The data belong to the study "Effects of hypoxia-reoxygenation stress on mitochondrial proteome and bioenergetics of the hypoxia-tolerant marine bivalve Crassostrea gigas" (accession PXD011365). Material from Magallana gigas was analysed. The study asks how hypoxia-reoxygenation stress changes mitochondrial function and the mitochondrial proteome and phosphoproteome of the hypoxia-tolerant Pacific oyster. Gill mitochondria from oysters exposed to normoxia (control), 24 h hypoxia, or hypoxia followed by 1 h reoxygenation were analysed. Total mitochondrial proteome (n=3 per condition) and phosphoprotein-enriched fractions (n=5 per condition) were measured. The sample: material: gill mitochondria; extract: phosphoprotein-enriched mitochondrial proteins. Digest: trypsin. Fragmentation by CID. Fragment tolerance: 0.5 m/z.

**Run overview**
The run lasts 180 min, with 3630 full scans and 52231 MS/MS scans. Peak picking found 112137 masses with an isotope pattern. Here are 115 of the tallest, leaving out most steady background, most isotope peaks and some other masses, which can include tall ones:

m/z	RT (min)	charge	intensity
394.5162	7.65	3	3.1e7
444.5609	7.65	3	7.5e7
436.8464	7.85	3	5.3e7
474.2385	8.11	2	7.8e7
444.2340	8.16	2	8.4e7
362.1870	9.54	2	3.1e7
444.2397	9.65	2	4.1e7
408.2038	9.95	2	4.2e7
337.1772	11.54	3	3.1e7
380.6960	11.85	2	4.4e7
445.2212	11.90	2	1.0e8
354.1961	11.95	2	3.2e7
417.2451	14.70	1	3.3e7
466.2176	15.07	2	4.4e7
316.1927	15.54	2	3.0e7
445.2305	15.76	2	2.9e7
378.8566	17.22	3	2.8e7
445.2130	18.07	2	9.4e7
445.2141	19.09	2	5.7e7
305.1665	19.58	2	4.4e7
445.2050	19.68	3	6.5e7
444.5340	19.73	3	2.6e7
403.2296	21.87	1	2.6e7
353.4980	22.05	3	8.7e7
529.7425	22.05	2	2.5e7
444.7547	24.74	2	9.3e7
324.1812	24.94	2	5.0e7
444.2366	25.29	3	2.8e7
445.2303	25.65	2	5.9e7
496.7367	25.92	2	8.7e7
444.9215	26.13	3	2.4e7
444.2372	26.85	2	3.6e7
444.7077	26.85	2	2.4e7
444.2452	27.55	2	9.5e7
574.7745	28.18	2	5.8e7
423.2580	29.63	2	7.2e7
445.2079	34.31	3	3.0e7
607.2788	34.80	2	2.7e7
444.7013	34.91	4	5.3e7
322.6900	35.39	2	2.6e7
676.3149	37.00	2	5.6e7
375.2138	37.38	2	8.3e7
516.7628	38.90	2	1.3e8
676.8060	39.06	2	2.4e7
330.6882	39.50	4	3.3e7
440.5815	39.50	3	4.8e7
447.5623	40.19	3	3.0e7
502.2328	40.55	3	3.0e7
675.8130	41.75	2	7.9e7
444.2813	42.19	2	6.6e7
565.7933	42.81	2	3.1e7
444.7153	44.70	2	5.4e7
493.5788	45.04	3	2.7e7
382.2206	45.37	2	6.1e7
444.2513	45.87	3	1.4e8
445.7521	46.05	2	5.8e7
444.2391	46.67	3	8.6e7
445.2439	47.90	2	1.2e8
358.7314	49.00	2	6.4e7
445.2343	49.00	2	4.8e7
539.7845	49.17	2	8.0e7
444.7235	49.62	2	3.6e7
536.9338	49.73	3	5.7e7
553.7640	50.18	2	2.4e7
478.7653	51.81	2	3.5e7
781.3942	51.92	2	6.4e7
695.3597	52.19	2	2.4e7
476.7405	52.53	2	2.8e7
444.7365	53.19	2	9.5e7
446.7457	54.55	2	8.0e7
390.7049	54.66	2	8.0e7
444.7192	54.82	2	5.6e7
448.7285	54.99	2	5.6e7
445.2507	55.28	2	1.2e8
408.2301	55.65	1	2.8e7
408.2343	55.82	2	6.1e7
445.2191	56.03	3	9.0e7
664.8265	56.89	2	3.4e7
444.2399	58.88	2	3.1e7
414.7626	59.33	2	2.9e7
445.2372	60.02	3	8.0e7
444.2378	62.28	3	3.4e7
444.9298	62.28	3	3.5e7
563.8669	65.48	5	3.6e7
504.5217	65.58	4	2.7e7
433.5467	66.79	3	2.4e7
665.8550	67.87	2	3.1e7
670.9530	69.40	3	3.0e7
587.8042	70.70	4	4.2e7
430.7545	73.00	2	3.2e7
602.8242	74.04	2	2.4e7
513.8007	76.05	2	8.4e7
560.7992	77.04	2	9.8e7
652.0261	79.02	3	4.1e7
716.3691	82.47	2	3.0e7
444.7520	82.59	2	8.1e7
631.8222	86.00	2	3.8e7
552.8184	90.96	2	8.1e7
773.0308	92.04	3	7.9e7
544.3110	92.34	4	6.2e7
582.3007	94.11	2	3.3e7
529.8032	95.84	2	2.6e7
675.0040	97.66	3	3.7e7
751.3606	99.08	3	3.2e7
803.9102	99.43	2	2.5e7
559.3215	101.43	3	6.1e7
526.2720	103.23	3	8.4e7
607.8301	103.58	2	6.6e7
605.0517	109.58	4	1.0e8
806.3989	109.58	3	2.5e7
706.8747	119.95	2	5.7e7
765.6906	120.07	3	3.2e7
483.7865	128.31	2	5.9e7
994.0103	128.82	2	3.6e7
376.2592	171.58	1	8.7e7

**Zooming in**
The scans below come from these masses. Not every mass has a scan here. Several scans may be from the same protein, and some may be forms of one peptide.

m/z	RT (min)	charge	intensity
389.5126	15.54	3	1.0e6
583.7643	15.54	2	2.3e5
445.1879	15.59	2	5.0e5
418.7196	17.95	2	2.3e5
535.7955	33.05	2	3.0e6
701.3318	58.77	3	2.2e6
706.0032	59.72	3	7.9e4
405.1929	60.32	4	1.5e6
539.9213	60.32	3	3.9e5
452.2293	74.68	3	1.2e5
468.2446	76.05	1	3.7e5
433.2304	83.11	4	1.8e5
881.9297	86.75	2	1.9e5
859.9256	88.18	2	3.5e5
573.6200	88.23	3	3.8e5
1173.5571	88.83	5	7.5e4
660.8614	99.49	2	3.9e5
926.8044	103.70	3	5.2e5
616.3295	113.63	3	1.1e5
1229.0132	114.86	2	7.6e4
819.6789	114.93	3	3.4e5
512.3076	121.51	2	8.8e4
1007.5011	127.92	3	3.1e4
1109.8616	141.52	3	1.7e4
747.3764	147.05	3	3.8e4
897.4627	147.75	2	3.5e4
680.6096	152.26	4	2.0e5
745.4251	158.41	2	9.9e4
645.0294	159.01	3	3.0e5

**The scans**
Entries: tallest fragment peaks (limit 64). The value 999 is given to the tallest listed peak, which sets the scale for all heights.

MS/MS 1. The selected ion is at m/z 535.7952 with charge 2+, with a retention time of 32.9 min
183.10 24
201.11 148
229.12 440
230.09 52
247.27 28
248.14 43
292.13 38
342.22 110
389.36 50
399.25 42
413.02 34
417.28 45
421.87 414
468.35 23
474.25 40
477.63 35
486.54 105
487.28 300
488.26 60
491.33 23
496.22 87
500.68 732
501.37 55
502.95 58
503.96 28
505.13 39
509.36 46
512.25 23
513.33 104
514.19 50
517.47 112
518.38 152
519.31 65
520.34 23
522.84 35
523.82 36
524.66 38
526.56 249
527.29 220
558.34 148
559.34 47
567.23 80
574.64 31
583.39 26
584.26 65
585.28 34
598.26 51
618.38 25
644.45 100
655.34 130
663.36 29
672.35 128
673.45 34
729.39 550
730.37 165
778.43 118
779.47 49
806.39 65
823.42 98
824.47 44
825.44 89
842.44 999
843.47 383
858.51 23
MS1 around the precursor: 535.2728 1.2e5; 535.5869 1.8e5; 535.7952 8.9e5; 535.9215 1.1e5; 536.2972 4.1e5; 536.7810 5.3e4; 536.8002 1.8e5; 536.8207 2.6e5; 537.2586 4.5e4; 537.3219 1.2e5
Putative peptide: VELGNAPAATK - 99%
Source protein: Uncharacterized protein (CGI_10016400, K1PZD0, Magallana gigas)
Interpreted peaks:
- a2, 201.11
- b2, 229.12
- y2, 248.14
- b3, 342.22
- b4, 399.25
- y9(2+), 421.87
- y10(2+), 486.54
- y5, 487.28
- y5+i, 488.26
- b5-NH3, 496.22
- b5, 513.33
- y6, 558.34
- y6+i, 559.34
- b6-NH3, 567.23
- b6, 584.26
- y7-NH3, 655.34
- b7-H2O, 663.36
- y7, 672.35
- y7+i, 673.45
- y8, 729.39
- y8+i, 730.37
- b9-NH3, 806.39
- b9, 823.42
- y9-NH3, 825.44
- y9, 842.44
- y9+i, 843.47

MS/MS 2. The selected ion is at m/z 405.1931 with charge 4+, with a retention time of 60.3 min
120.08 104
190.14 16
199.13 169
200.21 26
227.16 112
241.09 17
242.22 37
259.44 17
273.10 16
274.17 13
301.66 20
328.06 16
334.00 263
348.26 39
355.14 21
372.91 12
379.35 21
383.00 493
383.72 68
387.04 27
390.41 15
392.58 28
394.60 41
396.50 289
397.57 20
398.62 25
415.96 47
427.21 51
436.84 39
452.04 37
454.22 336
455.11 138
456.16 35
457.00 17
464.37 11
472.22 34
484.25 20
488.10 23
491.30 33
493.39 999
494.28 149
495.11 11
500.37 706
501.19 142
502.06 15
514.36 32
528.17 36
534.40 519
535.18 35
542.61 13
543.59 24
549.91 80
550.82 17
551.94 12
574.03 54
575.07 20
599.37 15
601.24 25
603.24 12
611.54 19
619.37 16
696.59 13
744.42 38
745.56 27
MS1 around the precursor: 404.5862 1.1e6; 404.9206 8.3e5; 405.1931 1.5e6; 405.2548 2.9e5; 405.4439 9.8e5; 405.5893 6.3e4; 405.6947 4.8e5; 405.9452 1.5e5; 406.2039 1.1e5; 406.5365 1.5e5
Putative peptide: QEDVFPDRDHFGR - 90%
Source protein: methylcrotonoyl-CoA carboxylase (A0A8W8P480, Magallana gigas)
Interpreted peaks:
- imm F, 120.08
- y8(3+), 334.00
- b3-H2O, 355.14
- y3, 379.35
- y9(3+), 383.00
- y11(3+) or b4-H2O, 454.22
- b4, 472.22
- y8(2+), 500.37
- y9(2+), 574.03
- b5-H2O, 601.24

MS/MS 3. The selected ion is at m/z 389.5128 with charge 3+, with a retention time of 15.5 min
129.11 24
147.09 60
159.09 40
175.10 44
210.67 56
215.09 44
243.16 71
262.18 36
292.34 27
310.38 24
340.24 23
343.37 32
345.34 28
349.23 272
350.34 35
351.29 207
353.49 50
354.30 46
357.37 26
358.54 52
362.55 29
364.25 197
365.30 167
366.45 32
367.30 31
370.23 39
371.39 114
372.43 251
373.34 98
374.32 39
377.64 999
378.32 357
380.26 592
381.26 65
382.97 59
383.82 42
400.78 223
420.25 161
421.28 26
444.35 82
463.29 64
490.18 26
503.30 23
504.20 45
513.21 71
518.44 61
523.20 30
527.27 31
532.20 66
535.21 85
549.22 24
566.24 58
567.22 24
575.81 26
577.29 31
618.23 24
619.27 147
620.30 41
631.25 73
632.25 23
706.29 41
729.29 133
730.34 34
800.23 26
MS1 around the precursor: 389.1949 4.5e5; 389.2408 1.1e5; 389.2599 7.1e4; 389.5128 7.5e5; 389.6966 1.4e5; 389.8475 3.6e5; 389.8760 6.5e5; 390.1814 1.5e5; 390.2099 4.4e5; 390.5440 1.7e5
Putative peptide: EGHPYYASSR - 99%
Source protein: methylcrotonoyl-CoA carboxylase (A0A8W8P480, Magallana gigas)
Interpreted peaks:
- a2, 159.09
- y2, 262.18
- y3, 349.23
- y3+i, 350.34
- b7-H2O(2+), 400.78
- y4, 420.25
- b8-H2O(2+), 444.35
- b6-H2O or y6-NH3, 729.29

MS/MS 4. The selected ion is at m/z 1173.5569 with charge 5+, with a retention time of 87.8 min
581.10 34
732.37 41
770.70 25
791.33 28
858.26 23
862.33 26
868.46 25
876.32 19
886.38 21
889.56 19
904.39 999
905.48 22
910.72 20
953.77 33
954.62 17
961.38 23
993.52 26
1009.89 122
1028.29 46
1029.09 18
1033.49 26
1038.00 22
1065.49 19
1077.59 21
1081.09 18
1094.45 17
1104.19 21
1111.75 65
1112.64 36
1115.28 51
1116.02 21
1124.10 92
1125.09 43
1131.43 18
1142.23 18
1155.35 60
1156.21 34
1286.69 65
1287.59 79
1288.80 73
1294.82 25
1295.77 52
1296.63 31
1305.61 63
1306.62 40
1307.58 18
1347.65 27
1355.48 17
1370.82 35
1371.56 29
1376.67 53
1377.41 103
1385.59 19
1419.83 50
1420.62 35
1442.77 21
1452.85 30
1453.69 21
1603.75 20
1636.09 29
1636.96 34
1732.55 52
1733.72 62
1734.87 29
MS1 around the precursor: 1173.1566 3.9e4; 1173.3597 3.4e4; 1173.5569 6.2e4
Putative peptide: unidentified

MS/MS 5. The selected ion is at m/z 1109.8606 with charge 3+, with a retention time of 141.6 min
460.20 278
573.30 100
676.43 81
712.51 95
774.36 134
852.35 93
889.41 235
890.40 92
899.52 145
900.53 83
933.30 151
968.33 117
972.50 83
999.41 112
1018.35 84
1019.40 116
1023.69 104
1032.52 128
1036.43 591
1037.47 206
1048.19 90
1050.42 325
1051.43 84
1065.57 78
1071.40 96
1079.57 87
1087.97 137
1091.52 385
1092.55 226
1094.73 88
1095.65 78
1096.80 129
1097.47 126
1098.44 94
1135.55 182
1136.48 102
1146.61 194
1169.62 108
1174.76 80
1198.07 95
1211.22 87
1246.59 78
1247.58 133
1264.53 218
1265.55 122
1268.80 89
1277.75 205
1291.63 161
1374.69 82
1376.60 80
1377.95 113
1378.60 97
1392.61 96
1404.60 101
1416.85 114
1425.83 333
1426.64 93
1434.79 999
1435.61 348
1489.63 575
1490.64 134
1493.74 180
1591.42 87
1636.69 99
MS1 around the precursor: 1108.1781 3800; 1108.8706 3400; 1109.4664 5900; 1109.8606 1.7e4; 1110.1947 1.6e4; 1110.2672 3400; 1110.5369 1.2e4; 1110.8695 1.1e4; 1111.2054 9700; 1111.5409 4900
Putative peptide: IKDTAFGAESGDVLSDDLTQEVFDSNLPTDK - 99%
Source protein: EMI domain-containing protein (A0A8W8JXP9, Magallana gigas)
Interpreted peaks:
- y4, 460.20
- y5, 573.30
- b6, 676.43
- y7, 774.36
- b17-H2O(2+) or y15-H2O(2+), 852.35
- y8, 889.41
- y8+i, 890.40
- b9, 933.30
- b19(2+), 968.33
- y9-NH3 or y18(2+), 1019.40
- b20-H2O(2+), 1023.69
- b20(2+), 1032.52
- y9, 1036.43
- y9+i, 1037.47
- b21-H2O(2+), 1087.97
- b21(2+), 1097.47
- y10, 1135.55
- y10+i, 1136.48
- b22(2+), 1146.61
- y22(2+), 1198.07
- b23-H2O(2+), 1211.22
- y11-H2O, 1246.59
- y11-NH3, 1247.58
- y11, 1264.53
- y11+i, 1265.55
- b24-H2O(2+), 1268.80
- b24(2+), 1277.75
- b13, 1291.63
- b26(2+), 1378.60
- y12, 1392.61
- b14, 1404.60
- b27-H2O(2+), 1425.83
- b27(2+), 1434.79
- y13, 1493.74
- b30(2+), 1591.42

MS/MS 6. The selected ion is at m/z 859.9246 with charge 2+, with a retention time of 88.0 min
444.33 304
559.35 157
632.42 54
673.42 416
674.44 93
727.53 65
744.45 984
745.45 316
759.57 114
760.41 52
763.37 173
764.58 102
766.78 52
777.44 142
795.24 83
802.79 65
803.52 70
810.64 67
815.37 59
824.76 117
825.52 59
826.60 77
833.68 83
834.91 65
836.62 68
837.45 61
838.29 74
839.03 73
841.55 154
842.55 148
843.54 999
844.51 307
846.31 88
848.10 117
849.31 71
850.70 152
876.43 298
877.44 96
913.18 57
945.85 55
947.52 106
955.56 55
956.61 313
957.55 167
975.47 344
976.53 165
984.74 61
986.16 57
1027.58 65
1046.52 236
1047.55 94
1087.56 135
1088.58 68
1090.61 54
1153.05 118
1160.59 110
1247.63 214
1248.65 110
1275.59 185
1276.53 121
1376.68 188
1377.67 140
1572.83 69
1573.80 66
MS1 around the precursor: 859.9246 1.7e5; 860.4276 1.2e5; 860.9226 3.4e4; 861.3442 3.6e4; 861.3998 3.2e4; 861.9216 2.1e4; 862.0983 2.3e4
Putative peptide: VSGVEC(+57.02)MIVANDPTVK - 99%
Source protein: methylcrotonoyl-CoA carboxylase (A0A8W8P480, Magallana gigas)
Interpreted peaks:
- y4, 444.33
- y5, 559.35
- b6, 632.42
- y6, 673.42
- y6+i, 674.44
- y7-NH3, 727.53
- y7, 744.45
- y7+i, 745.45
- b7, 763.37
- y15(2+), 810.64
- y8-NH3, 826.60
- y8, 843.54
- y8+i, 844.51
- b8, 876.43
- b8+i, 877.44
- a9, 947.52
- y9, 956.61
- y9+i, 957.55
- b9, 975.47
- b9+i, 976.53
- b10, 1046.52
- b10+i, 1047.55
- y10, 1087.56
- y10+i, 1088.58
- b11, 1160.59
- y11, 1247.63
- y11+i, 1248.65
- b12, 1275.59
- b12+i, 1276.53
- y12, 1376.68
- y12+i, 1377.67
- b15, 1572.83
- b15+i, 1573.80

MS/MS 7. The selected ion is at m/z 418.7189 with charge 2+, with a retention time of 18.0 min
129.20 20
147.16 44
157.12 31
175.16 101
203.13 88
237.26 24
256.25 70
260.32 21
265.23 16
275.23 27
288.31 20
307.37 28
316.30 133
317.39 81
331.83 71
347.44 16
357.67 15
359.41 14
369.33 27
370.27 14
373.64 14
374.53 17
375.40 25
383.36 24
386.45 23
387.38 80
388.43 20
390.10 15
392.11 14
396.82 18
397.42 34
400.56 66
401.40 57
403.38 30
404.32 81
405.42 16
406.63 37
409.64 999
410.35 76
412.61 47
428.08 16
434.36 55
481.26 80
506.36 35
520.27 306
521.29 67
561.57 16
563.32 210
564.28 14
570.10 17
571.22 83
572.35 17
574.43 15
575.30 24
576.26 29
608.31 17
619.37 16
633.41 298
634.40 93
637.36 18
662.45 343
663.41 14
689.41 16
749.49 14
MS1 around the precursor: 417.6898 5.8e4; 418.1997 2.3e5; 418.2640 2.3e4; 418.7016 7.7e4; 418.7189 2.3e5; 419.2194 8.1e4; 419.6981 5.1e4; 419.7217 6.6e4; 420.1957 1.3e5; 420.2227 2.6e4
Putative peptide: SSVESSLK - 85%; else MAATSTVR - 10%
Interpreted peaks under the best match:
- b2-H2O, 157.12
- b2, 175.16
- b3-H2O, 256.25
- y2, 260.32
- y6(2+), 331.83
- b4, 403.38
- precursor-H2O(2+), 409.64
- y4, 434.36
- y5, 563.32
- y5+i, 564.28
- y6, 662.45
- y6+i, 663.41

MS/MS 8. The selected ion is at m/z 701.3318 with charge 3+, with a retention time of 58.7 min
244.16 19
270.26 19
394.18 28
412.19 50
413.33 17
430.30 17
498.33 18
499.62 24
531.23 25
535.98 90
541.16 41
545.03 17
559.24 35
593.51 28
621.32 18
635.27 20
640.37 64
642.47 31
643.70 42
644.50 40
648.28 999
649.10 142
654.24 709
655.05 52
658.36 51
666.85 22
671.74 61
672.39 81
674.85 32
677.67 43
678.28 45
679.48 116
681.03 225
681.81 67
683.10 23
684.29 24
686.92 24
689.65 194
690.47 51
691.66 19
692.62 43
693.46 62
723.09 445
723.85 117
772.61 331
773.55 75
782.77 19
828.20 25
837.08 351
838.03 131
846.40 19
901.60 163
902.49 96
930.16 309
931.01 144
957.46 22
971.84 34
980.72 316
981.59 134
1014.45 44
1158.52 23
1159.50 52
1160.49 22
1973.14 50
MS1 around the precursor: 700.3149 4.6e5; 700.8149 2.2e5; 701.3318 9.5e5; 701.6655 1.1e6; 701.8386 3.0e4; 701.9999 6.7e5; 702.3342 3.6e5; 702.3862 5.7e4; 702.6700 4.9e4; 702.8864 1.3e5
Putative peptide: AATGEEVSATDLGGAQLHC(+57.02)SK - 99%
Source protein: methylcrotonoyl-CoA carboxylase (A0A8W8P480, Magallana gigas)
Interpreted peaks:
- b3, 244.16
- y3, 394.18
- b5-H2O, 412.19
- b5-H2O+i, 413.33
- b5, 430.30
- y4, 531.23
- y10(2+), 535.98
- b6-H2O, 541.16
- b6, 559.24
- b7-H2O, 640.37
- y12(2+), 643.70
- y19-H2O(3+), 648.28
- y19(3+), 654.24
- b7, 658.36
- y20(3+), 677.67
- y13(2+), 679.48
- y14(2+), 723.09
- y15(2+) or y6, 772.61
- y16(2+), 837.08
- y17(2+), 901.60
- y18(2+), 930.16
- y9, 957.46
- y19(2+), 980.72
- b11-H2O, 1014.45

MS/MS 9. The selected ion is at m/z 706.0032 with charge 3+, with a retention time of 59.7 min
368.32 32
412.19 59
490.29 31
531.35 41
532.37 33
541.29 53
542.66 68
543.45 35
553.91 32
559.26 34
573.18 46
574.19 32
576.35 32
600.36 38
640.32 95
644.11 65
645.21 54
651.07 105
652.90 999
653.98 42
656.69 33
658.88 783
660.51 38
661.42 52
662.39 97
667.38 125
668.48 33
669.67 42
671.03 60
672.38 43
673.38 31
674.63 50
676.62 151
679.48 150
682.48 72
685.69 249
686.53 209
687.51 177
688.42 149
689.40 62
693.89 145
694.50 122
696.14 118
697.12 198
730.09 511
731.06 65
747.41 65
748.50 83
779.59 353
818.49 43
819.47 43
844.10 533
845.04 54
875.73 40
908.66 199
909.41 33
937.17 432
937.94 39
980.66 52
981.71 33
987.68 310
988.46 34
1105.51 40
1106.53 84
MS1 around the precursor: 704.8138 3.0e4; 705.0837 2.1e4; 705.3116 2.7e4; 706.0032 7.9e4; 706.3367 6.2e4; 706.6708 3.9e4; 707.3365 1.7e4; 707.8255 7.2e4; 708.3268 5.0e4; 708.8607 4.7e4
Compared with scan 8, this peptide measures about 14.01 Da heavier. Recurring here: that scan's b6. Moved by the same mass, divided by the ion's charge: scan 8's y12(2+) to 651.07, y16(2+) to 844.10, y17(2+) to 908.66, y18(2+) to 937.17, y19(2+) to 987.68.
Putative peptide: AATGEEVSATDLGGAQLHC(+71.04)SK - 55%
Source protein: methylcrotonoyl-CoA carboxylase (A0A8W8P480, Magallana gigas), if the peptide is right
Interpreted peaks:
- b5-H2O, 412.19
- b6-H2O, 541.29
- b6, 559.26
- b7-H2O or y5-H2O, 640.32
- y12(2+), 651.07
- y19(3+), 658.88
- y14(2+) or b16(2+), 730.09
- y15(2+), 779.59
- y16(2+), 844.10
- y17(2+), 908.66
- y18(2+), 937.17
- y19(2+), 987.68

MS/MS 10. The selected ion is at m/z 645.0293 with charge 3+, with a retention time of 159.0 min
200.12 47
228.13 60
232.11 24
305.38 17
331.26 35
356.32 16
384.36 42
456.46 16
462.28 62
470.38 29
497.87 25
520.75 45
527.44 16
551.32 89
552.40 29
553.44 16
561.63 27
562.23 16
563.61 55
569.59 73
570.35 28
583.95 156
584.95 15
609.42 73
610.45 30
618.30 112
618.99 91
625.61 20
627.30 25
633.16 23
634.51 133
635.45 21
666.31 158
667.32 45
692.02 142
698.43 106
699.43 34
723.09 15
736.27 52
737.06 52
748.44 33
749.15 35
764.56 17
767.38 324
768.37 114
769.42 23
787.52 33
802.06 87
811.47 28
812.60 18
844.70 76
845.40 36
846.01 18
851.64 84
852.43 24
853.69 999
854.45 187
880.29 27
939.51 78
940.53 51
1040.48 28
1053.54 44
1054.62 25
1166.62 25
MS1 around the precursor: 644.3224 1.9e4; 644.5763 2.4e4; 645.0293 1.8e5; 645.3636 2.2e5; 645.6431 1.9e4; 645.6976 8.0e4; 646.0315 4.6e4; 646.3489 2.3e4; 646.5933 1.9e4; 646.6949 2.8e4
Putative peptide: NIPLIFLQNITGFMVGR - 99%
Source protein: methylcrotonoyl-CoA carboxylase (A0A8W8P480, Magallana gigas)
Interpreted peaks:
- a2, 200.12
- b2, 228.13
- y2, 232.11
- y3, 331.26
- y7(2+), 384.36
- y4, 462.28
- b8(2+), 470.38
- y9(2+), 497.87
- b5, 551.32
- b5+i, 552.40
- b10(2+), 583.95
- y11(2+), 618.30
- b11(2+), 634.51
- y6, 666.31
- y6+i, 667.32
- y12(2+), 692.02
- b6, 698.43
- b6+i, 699.43
- y13(2+), 748.44
- y7, 767.38
- y7+i, 768.37
- b14(2+), 802.06
- b7, 811.47
- b7+i, 812.60
- b15(2+), 851.64
- y15(2+), 853.69
- b8, 939.51
- b8+i, 940.53
- b9, 1053.54
- b9+i, 1054.62
- b10, 1166.62

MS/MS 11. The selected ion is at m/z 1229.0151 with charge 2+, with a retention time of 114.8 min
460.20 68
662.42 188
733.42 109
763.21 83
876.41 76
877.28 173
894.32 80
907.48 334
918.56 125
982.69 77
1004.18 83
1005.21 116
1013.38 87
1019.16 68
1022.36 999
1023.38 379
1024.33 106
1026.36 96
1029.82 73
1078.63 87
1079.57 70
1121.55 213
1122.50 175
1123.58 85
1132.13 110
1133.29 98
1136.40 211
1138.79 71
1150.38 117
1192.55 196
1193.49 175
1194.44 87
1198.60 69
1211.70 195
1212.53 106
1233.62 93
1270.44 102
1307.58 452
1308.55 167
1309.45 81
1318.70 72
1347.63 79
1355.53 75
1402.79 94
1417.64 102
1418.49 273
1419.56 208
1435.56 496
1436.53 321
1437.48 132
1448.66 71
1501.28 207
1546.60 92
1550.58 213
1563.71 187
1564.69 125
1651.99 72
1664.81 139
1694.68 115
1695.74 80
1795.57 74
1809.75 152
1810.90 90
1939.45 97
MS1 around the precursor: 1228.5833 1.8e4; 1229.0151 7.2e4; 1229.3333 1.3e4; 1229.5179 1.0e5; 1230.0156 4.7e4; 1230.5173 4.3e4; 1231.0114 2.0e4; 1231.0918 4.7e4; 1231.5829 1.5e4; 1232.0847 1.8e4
Putative peptide: NADMSEDMQQDAVDC(+71.04)ATTALEK - 90%
Source protein: Dynein light chain (CGI_10020305, K1R3A7, Magallana gigas)
Interpreted peaks:
- y4, 460.20
- y6, 662.42
- y7, 733.42
- b7, 763.21
- b8-H2O, 876.41
- b8-NH3, 877.28
- b8, 894.32
- y8, 907.48
- y18(2+), 1013.38
- b9, 1022.36
- b9+i, 1023.38
- y10, 1121.55
- y10+i, 1122.50
- y20(2+), 1136.40
- b10, 1150.38
- y11, 1192.55
- y11+i, 1193.49
- y12, 1307.58
- y12+i, 1308.55
- y13-H2O or b13-H2O, 1417.64
- b13-NH3, 1418.49
- b13-NH3+i, 1419.56
- b13 or y13, 1435.56
- y14-NH3, 1546.60
- b14, 1550.58
- y14, 1563.71
- y14+i, 1564.69
- y15, 1694.68
- y15+i, 1695.74
- b16, 1795.57
- y16, 1809.75
- y16+i, 1810.90

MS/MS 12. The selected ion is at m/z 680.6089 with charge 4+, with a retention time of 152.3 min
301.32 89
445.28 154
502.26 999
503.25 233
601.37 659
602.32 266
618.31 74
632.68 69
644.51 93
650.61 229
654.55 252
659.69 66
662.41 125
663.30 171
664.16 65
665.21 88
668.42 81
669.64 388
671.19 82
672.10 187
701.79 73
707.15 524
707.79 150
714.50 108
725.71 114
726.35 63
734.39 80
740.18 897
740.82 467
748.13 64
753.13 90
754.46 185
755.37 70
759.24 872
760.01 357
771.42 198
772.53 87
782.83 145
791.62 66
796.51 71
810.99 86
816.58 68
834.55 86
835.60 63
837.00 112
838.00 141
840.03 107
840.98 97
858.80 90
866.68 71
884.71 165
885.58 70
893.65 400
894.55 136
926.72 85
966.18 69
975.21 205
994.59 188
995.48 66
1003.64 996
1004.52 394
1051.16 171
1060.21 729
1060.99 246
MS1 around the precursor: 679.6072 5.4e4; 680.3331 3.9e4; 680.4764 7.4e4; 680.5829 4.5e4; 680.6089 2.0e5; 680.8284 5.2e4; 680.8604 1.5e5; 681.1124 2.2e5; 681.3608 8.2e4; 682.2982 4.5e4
Putative peptide: VTLETPEEPIHPAEELYGIVGANLK - 99%
Source protein: methylcrotonoyl-CoA carboxylase (A0A8W8P480, Magallana gigas)
Interpreted peaks:
- y6(2+), 301.32
- y4, 445.28
- y5, 502.26
- y5+i, 503.25
- y6, 601.37
- y6+i, 602.32
- b12-H2O(2+), 663.30
- b13(2+), 707.79
- y7, 714.50
- y20(3+), 726.35
- y8-NH3, 754.46
- y8-NH3+i, 755.37
- y8, 771.42
- b15(2+), 837.00
- b16(2+), 893.65
- b17-H2O(2+), 966.18
- b17(2+), 975.21
- b18-H2O(2+), 994.59
- b18(2+), 1003.64
- b19-H2O(2+), 1051.16
- b19(2+), 1060.21

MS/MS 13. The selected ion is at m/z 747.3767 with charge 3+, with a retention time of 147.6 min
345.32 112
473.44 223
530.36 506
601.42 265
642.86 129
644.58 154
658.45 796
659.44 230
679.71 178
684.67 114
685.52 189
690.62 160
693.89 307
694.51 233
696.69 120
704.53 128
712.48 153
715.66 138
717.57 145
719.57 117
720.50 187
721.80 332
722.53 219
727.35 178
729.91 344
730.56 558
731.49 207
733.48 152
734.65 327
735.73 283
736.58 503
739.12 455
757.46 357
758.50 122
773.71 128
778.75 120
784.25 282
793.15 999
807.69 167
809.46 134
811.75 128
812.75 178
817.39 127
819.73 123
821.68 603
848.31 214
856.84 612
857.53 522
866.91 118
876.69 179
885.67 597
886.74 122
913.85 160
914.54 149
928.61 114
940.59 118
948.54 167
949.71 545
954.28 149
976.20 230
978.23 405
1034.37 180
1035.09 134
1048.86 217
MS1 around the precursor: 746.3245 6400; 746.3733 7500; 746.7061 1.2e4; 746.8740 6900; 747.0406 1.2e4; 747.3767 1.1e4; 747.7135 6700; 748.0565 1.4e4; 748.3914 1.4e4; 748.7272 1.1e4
Putative peptide: unassigned

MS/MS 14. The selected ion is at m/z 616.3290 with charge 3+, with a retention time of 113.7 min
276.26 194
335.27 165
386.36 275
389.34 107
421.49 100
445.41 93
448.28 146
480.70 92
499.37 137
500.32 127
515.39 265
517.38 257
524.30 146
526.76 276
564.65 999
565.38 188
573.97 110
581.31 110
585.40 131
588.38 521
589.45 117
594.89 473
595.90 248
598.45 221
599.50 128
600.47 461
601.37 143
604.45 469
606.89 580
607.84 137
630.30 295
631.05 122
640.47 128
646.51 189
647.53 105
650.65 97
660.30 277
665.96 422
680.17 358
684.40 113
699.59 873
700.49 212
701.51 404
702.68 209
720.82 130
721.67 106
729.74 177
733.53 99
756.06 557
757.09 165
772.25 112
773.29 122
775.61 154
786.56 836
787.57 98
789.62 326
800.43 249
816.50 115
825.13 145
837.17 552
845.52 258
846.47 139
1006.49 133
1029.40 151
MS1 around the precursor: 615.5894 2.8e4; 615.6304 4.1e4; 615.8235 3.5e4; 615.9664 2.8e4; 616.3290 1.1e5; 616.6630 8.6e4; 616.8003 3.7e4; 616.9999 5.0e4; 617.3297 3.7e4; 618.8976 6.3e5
Putative peptide: ISVM(+15.99)GGEQAASVLAQITR - 90%
Source protein: methylcrotonoyl-CoA carboxylase (A0A8W8P480, Magallana gigas)
Interpreted peaks:
- y2, 276.26
- y3, 389.34
- b9(2+), 445.41
- b10(2+), 480.70
- y4-H2O, 499.37
- y10(2+) or b11-H2O(2+), 515.39
- y4, 517.38
- b11(2+), 524.30
- b12(2+), 573.97
- y5, 588.38
- y5+i, 589.45
- b13(2+), 630.30
- b14(2+), 665.96
- y6-NH3, 684.40
- y6, 701.51
- y6+i, 702.68
- b16(2+), 786.56
- y7 or b8-H2O, 800.43
- b17(2+), 837.17

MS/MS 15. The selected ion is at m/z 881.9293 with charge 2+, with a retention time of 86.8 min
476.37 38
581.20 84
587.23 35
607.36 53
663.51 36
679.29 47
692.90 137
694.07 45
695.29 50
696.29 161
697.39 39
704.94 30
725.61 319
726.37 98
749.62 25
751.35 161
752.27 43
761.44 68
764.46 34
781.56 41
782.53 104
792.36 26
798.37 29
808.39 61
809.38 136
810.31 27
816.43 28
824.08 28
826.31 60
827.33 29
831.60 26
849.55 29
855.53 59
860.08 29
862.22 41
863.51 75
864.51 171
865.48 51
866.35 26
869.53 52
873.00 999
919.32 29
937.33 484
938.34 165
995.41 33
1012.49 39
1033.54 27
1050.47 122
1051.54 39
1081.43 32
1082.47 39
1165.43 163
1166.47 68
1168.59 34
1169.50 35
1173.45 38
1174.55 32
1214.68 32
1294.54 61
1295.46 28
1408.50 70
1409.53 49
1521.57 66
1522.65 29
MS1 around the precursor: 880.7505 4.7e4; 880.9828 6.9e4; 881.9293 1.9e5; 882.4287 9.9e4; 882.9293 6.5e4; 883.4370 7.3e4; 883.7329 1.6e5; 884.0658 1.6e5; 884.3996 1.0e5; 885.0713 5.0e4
Putative peptide: QLLNEDIGEGSMTVEK - 99%
Source protein: Transgelin (A0A8W8LEQ3, Magallana gigas)
Interpreted peaks:
- b5-NH3, 581.20
- y5, 607.36
- b6-H2O, 695.29
- b6-NH3, 696.29
- b6-NH3+i, 697.39
- y7, 751.35
- y7+i, 752.27
- a7, 798.37
- b7-H2O, 808.39
- b7-NH3, 809.38
- b7-NH3+i, 810.31
- b7, 826.31
- b7+i, 827.33
- y8-H2O, 862.22
- precursor-H2O(2+), 873.00
- y9-H2O, 919.32
- y9, 937.33
- y9+i, 938.34
- b9-NH3, 995.41
- b9, 1012.49
- y10, 1050.47
- y11, 1165.43
- y11+i, 1166.47
- y12, 1294.54
- y12+i, 1295.46
- y13, 1408.50
- y13+i, 1409.53
- y14, 1521.57
- y14+i, 1522.65

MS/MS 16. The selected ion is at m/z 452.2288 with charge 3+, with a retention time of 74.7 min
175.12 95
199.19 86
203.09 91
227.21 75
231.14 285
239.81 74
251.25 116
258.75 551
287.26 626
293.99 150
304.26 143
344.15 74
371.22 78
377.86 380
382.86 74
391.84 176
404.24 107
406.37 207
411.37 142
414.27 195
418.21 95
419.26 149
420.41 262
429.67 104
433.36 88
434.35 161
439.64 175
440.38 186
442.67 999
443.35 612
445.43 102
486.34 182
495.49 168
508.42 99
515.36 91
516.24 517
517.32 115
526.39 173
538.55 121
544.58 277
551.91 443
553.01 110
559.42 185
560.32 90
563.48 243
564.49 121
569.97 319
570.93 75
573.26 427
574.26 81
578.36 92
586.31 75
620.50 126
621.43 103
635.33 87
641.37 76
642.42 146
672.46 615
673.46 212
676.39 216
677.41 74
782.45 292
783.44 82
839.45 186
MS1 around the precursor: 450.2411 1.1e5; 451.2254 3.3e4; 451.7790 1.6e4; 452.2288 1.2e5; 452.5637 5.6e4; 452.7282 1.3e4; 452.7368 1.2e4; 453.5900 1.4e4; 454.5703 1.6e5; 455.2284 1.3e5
Putative peptide: no peptide assigned

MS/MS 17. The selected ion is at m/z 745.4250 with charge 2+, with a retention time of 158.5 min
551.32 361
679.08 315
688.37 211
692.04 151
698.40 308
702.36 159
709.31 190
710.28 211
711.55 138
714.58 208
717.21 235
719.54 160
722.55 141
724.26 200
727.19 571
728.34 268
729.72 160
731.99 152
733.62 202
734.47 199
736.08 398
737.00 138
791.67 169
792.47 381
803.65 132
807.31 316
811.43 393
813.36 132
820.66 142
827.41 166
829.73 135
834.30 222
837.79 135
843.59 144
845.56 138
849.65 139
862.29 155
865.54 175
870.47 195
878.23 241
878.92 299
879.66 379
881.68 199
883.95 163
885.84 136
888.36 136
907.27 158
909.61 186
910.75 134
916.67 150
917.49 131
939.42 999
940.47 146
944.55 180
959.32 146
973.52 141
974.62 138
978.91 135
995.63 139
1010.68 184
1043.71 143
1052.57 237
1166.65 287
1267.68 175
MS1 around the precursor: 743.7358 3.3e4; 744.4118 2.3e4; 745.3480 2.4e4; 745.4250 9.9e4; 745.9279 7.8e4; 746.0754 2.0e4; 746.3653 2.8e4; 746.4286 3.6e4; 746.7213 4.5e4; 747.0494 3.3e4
Against scan 10, the neutral mass is about 443.23 Da lighter. Shared peaks include scan 10's b6, b7 and b10.
Putative peptide: NIPLIFLQNITGF - 95%
Source protein: methylcrotonoyl-CoA carboxylase (A0A8W8P480, Magallana gigas)
Interpreted peaks:
- b5 or y5, 551.32
- b6, 698.40
- precursor-H2O(2+), 736.08
- y7, 792.47
- b7, 811.43
- y8, 939.42
- y8+i, 940.47
- y9, 1052.57
- b10, 1166.65
- b11, 1267.68

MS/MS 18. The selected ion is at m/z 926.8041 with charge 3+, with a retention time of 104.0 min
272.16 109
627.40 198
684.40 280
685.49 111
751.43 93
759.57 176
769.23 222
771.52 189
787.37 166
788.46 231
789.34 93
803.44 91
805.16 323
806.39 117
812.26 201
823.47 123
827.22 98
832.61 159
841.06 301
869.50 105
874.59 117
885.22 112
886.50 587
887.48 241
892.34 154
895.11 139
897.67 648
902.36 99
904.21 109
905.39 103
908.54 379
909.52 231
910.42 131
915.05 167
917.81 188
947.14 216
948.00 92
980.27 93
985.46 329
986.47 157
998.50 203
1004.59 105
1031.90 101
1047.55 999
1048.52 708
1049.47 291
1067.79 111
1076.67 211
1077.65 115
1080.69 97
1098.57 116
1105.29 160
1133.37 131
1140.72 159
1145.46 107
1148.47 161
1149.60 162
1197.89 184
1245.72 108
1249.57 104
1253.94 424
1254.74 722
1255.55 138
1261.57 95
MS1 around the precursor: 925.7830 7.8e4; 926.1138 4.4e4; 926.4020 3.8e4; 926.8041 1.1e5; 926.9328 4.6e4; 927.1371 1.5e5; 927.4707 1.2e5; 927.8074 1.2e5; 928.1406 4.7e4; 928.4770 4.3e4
Putative peptide: AQEIAQQNHLPC(+71.04)IYLVDSGGANLPR - 70%
Source protein: methylcrotonoyl-CoA carboxylase (A0A8W8P480, Magallana gigas), if the peptide is right
Interpreted peaks:
- y2, 272.16
- y6, 627.40
- y7, 684.40
- y7+i, 685.49
- b7-H2O, 751.43
- b13(2+), 759.57
- b7, 769.23
- y8, 771.52
- y15(2+), 823.47
- b14(2+), 841.06
- y9-NH3, 869.50
- y9, 886.50
- y9+i, 887.48
- b15(2+), 897.67
- b16(2+), 947.14
- y10, 985.46
- y10+i, 986.47
- b17(2+), 1004.59
- b19-H2O(2+), 1067.79
- b19(2+), 1076.67
- y11-H2O, 1080.69
- y11, 1098.57
- b20(2+), 1105.29
- b21(2+), 1140.72
- b22(2+), 1197.89
- b23(2+), 1253.94
- y12, 1261.57

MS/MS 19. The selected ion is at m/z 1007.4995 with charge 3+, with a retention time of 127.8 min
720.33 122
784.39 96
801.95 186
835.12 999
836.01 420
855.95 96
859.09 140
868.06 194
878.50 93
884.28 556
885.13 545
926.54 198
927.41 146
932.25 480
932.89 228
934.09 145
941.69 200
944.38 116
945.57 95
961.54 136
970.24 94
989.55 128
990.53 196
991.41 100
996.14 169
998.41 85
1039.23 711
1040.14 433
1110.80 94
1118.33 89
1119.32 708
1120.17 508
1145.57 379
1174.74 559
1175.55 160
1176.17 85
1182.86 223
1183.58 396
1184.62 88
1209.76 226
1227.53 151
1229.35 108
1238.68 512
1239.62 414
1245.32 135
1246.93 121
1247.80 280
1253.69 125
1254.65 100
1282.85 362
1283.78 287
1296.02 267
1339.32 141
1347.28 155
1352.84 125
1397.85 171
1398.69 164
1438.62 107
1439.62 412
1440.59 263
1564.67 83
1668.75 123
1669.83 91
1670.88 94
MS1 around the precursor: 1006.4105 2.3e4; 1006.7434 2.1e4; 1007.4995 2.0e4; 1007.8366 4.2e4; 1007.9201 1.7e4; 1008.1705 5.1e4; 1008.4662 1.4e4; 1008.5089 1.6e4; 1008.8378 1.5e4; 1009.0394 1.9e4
Putative peptide: LLTEAQQC(+57.02)PIVVPFYHYGMDEALPTK - 90%
Source protein: Tafazzin family protein (A0A8W8LWI2, Magallana gigas)
Interpreted peaks:
- b7, 784.39
- y14(2+), 835.12
- y15(2+), 884.28
- y24(3+), 932.25
- b8, 944.38
- y9, 961.54
- y17(2+), 990.53
- y18(2+), 1039.23
- y19(2+), 1119.32
- b21(2+) or y21(2+), 1246.93
- b11, 1253.69
- b11+i, 1254.65
- y22(2+), 1282.85
- y23(2+), 1347.28
- b12, 1352.84
- y24(2+), 1397.85
- y14, 1668.75
- y14+i, 1669.83

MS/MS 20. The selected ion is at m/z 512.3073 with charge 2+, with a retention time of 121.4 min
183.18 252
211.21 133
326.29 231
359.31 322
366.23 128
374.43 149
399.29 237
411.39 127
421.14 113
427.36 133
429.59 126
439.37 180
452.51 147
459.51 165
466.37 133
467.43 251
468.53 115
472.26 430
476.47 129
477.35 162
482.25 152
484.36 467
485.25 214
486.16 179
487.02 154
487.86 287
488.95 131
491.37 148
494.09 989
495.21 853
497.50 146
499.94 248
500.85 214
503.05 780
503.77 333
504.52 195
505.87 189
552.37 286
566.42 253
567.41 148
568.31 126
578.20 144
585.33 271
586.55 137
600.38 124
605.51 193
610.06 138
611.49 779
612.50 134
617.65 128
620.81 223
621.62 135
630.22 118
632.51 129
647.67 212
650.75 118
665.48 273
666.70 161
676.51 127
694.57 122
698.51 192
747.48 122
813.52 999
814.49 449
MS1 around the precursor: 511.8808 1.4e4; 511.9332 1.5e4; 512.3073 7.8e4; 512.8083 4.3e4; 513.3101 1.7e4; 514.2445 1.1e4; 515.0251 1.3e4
Putative peptide: no reliable match

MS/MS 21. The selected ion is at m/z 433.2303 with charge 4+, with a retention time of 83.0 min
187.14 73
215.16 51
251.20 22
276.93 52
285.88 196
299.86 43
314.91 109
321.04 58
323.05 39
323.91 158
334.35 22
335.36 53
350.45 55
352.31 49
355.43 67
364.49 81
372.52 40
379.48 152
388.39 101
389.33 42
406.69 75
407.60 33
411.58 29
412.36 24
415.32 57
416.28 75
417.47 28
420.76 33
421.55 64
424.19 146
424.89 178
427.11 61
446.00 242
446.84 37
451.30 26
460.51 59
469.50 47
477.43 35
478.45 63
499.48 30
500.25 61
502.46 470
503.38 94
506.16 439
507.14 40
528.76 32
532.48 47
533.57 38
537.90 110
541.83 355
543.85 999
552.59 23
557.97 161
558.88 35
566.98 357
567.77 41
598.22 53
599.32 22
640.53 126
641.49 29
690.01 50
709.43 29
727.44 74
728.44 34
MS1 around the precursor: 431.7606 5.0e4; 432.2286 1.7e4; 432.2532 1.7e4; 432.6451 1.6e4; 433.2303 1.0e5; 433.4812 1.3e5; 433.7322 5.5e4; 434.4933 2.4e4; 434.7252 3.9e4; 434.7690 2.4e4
Putative peptide: TLHVFELDEEKLEK - 99%
Source protein: GB1/RHD3-type G domain-containing protein (A0A8W8I303, Magallana gigas)
Interpreted peaks:
- a2, 187.14
- b2, 215.16
- y5(2+), 323.91
- b3, 352.31
- b6(2+), 364.49
- y6(2+), 388.39
- y7(2+), 446.00
- b4, 451.30
- y8(2+), 502.46
- y12(3+), 506.16
- y13(3+), 543.85
- y9-H2O(2+), 557.97
- y9(2+), 566.98
- y10(2+), 640.53
- b6, 727.44
- b6+i, 728.44

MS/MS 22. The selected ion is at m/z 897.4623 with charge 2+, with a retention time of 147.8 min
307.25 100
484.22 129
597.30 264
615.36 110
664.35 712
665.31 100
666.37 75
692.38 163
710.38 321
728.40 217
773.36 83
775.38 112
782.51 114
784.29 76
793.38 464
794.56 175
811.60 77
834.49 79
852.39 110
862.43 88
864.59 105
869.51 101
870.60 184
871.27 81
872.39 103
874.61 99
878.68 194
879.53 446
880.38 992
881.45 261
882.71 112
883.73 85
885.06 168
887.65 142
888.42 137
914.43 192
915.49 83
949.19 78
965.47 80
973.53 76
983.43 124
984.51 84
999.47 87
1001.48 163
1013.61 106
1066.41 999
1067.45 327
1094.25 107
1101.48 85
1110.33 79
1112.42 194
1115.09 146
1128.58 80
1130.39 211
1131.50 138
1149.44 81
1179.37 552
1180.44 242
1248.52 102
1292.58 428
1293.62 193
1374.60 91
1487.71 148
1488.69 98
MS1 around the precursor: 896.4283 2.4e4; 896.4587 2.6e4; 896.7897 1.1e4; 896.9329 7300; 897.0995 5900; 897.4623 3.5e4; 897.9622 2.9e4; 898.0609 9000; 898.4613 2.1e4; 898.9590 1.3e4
Putative peptide: ETTGILLWSEPFIC(+57.02)K - 99%
Source protein: GB1/RHD3-type G domain-containing protein (A0A8W8I303, Magallana gigas)
Interpreted peaks:
- b5-H2O, 484.22
- b6-H2O, 597.30
- b6, 615.36
- y5, 664.35
- y5+i, 665.31
- b7-H2O, 710.38
- b7, 728.40
- y6-H2O, 775.38
- y13(2+), 782.51
- y6, 793.38
- y6+i, 794.56
- y7, 880.38
- y7+i, 881.45
- b8, 914.43
- b8+i, 915.49
- a9, 973.53
- b9-H2O, 983.43
- b9-H2O+i, 984.51
- b9, 1001.48
- y8, 1066.41
- y8+i, 1067.45
- b10-H2O, 1112.42
- b10, 1130.39
- b10+i, 1131.50
- y9, 1179.37
- y9+i, 1180.44
- y10, 1292.58
- y10+i, 1293.62
- b12, 1374.60
- b13, 1487.71
- b13+i, 1488.69

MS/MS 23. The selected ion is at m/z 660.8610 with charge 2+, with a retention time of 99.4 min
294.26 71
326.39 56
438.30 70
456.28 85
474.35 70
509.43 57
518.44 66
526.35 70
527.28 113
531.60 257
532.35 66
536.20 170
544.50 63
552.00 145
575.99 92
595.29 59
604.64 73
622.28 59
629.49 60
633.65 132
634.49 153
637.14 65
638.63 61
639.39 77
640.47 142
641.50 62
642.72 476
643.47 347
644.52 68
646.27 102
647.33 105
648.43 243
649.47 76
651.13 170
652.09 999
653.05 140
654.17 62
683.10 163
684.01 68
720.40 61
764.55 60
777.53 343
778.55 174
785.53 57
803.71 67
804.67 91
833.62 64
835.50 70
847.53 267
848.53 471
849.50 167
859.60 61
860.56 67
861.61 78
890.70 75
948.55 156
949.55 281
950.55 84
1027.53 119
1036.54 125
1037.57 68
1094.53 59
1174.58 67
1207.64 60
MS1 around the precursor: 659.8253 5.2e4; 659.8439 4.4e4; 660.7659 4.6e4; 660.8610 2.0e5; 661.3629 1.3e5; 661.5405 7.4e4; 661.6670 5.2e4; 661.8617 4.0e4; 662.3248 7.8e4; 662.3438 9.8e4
Putative peptide: C(+57.02)GLLSFVHIFK - 60%
Source protein: Uncharacterized protein (A0A8W8P1E0, Magallana gigas), if the peptide is right
Interpreted peaks:
- y2, 294.26
- y4-H2O, 526.35
- y4-NH3, 527.28
- y4, 544.50
- y5, 643.47
- y5+i, 644.52
- precursor-H2O(2+), 652.09
- b7, 777.53
- b7+i, 778.55
- y7-H2O, 859.60
- y7-NH3, 860.56
- b9, 1027.53
- b10, 1174.58

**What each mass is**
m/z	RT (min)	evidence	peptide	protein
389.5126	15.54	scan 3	EGHPYYASSR	methylcrotonoyl-CoA carboxylase (A0A8W8P480)
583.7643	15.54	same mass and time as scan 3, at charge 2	EGHPYYASSR	methylcrotonoyl-CoA carboxylase (A0A8W8P480)
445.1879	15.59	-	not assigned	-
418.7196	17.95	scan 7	SSVESSLK	-
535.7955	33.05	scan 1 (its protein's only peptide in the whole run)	VELGNAPAATK	Uncharacterized protein (K1PZD0) (rests on one peptide)
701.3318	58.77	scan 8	AATGEEVSATDLGGAQLHC(+57.02)SK	methylcrotonoyl-CoA carboxylase (A0A8W8P480)
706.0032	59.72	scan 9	AATGEEVSATDLGGAQLHC(+71.04)SK (uncertain)	methylcrotonoyl-CoA carboxylase (A0A8W8P480), if the peptide is right
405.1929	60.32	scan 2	QEDVFPDRDHFGR	methylcrotonoyl-CoA carboxylase (A0A8W8P480)
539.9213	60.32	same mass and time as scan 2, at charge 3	QEDVFPDRDHFGR	methylcrotonoyl-CoA carboxylase (A0A8W8P480)
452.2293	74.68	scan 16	not assigned	-
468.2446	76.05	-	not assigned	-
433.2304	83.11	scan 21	TLHVFELDEEKLEK	GB1/RHD3-type G domain-containing protein (A0A8W8I303)
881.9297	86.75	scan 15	QLLNEDIGEGSMTVEK	Transgelin (A0A8W8LEQ3)
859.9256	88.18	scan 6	VSGVEC(+57.02)MIVANDPTVK	methylcrotonoyl-CoA carboxylase (A0A8W8P480)
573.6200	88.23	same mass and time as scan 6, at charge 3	VSGVEC(+57.02)MIVANDPTVK	methylcrotonoyl-CoA carboxylase (A0A8W8P480)
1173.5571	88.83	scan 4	not assigned	-
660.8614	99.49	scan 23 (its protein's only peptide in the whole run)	C(+57.02)GLLSFVHIFK (uncertain)	Uncharacterized protein (A0A8W8P1E0), if the peptide is right (rests on one peptide)
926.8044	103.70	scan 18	AQEIAQQNHLPC(+71.04)IYLVDSGGANLPR (uncertain)	methylcrotonoyl-CoA carboxylase (A0A8W8P480), if the peptide is right
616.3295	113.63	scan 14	ISVM(+15.99)GGEQAASVLAQITR	methylcrotonoyl-CoA carboxylase (A0A8W8P480)
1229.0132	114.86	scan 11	NADMSEDMQQDAVDC(+71.04)ATTALEK	Dynein light chain (K1R3A7)
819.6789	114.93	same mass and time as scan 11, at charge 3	NADMSEDMQQDAVDC(+71.04)ATTALEK	Dynein light chain (K1R3A7)
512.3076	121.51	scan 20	not assigned	-
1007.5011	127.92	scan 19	LLTEAQQC(+57.02)PIVVPFYHYGMDEALPTK	Tafazzin family protein (A0A8W8LWI2)
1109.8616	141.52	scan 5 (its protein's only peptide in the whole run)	IKDTAFGAESGDVLSDDLTQEVFDSNLPTDK	EMI domain-containing protein (A0A8W8JXP9) (rests on one peptide)
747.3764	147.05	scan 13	not assigned	-
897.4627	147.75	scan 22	ETTGILLWSEPFIC(+57.02)K	GB1/RHD3-type G domain-containing protein (A0A8W8I303)
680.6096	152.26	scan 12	VTLETPEEPIHPAEELYGIVGANLK	methylcrotonoyl-CoA carboxylase (A0A8W8P480)
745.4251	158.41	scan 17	NIPLIFLQNITGF	methylcrotonoyl-CoA carboxylase (A0A8W8P480)
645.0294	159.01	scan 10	NIPLIFLQNITGFMVGR	methylcrotonoyl-CoA carboxylase (A0A8W8P480)

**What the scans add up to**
- Scans 2, 3, 6, 8, 10, 12, 14 and 17: 8 peptides of methylcrotonoyl-CoA carboxylase (A0A8W8P480, Magallana gigas). These scans cover residues 124-139, 179-191, 247-267, 300-324, 393-409, 468-485 and 514-523 of its 561 residues. Scans 9 and 18 may belong here too.
- Scans 21 and 22: 2 peptides of GB1/RHD3-type G domain-containing protein (A0A8W8I303, Magallana gigas). These scans cover residues 35-48 and 112-126 of its 544 residues.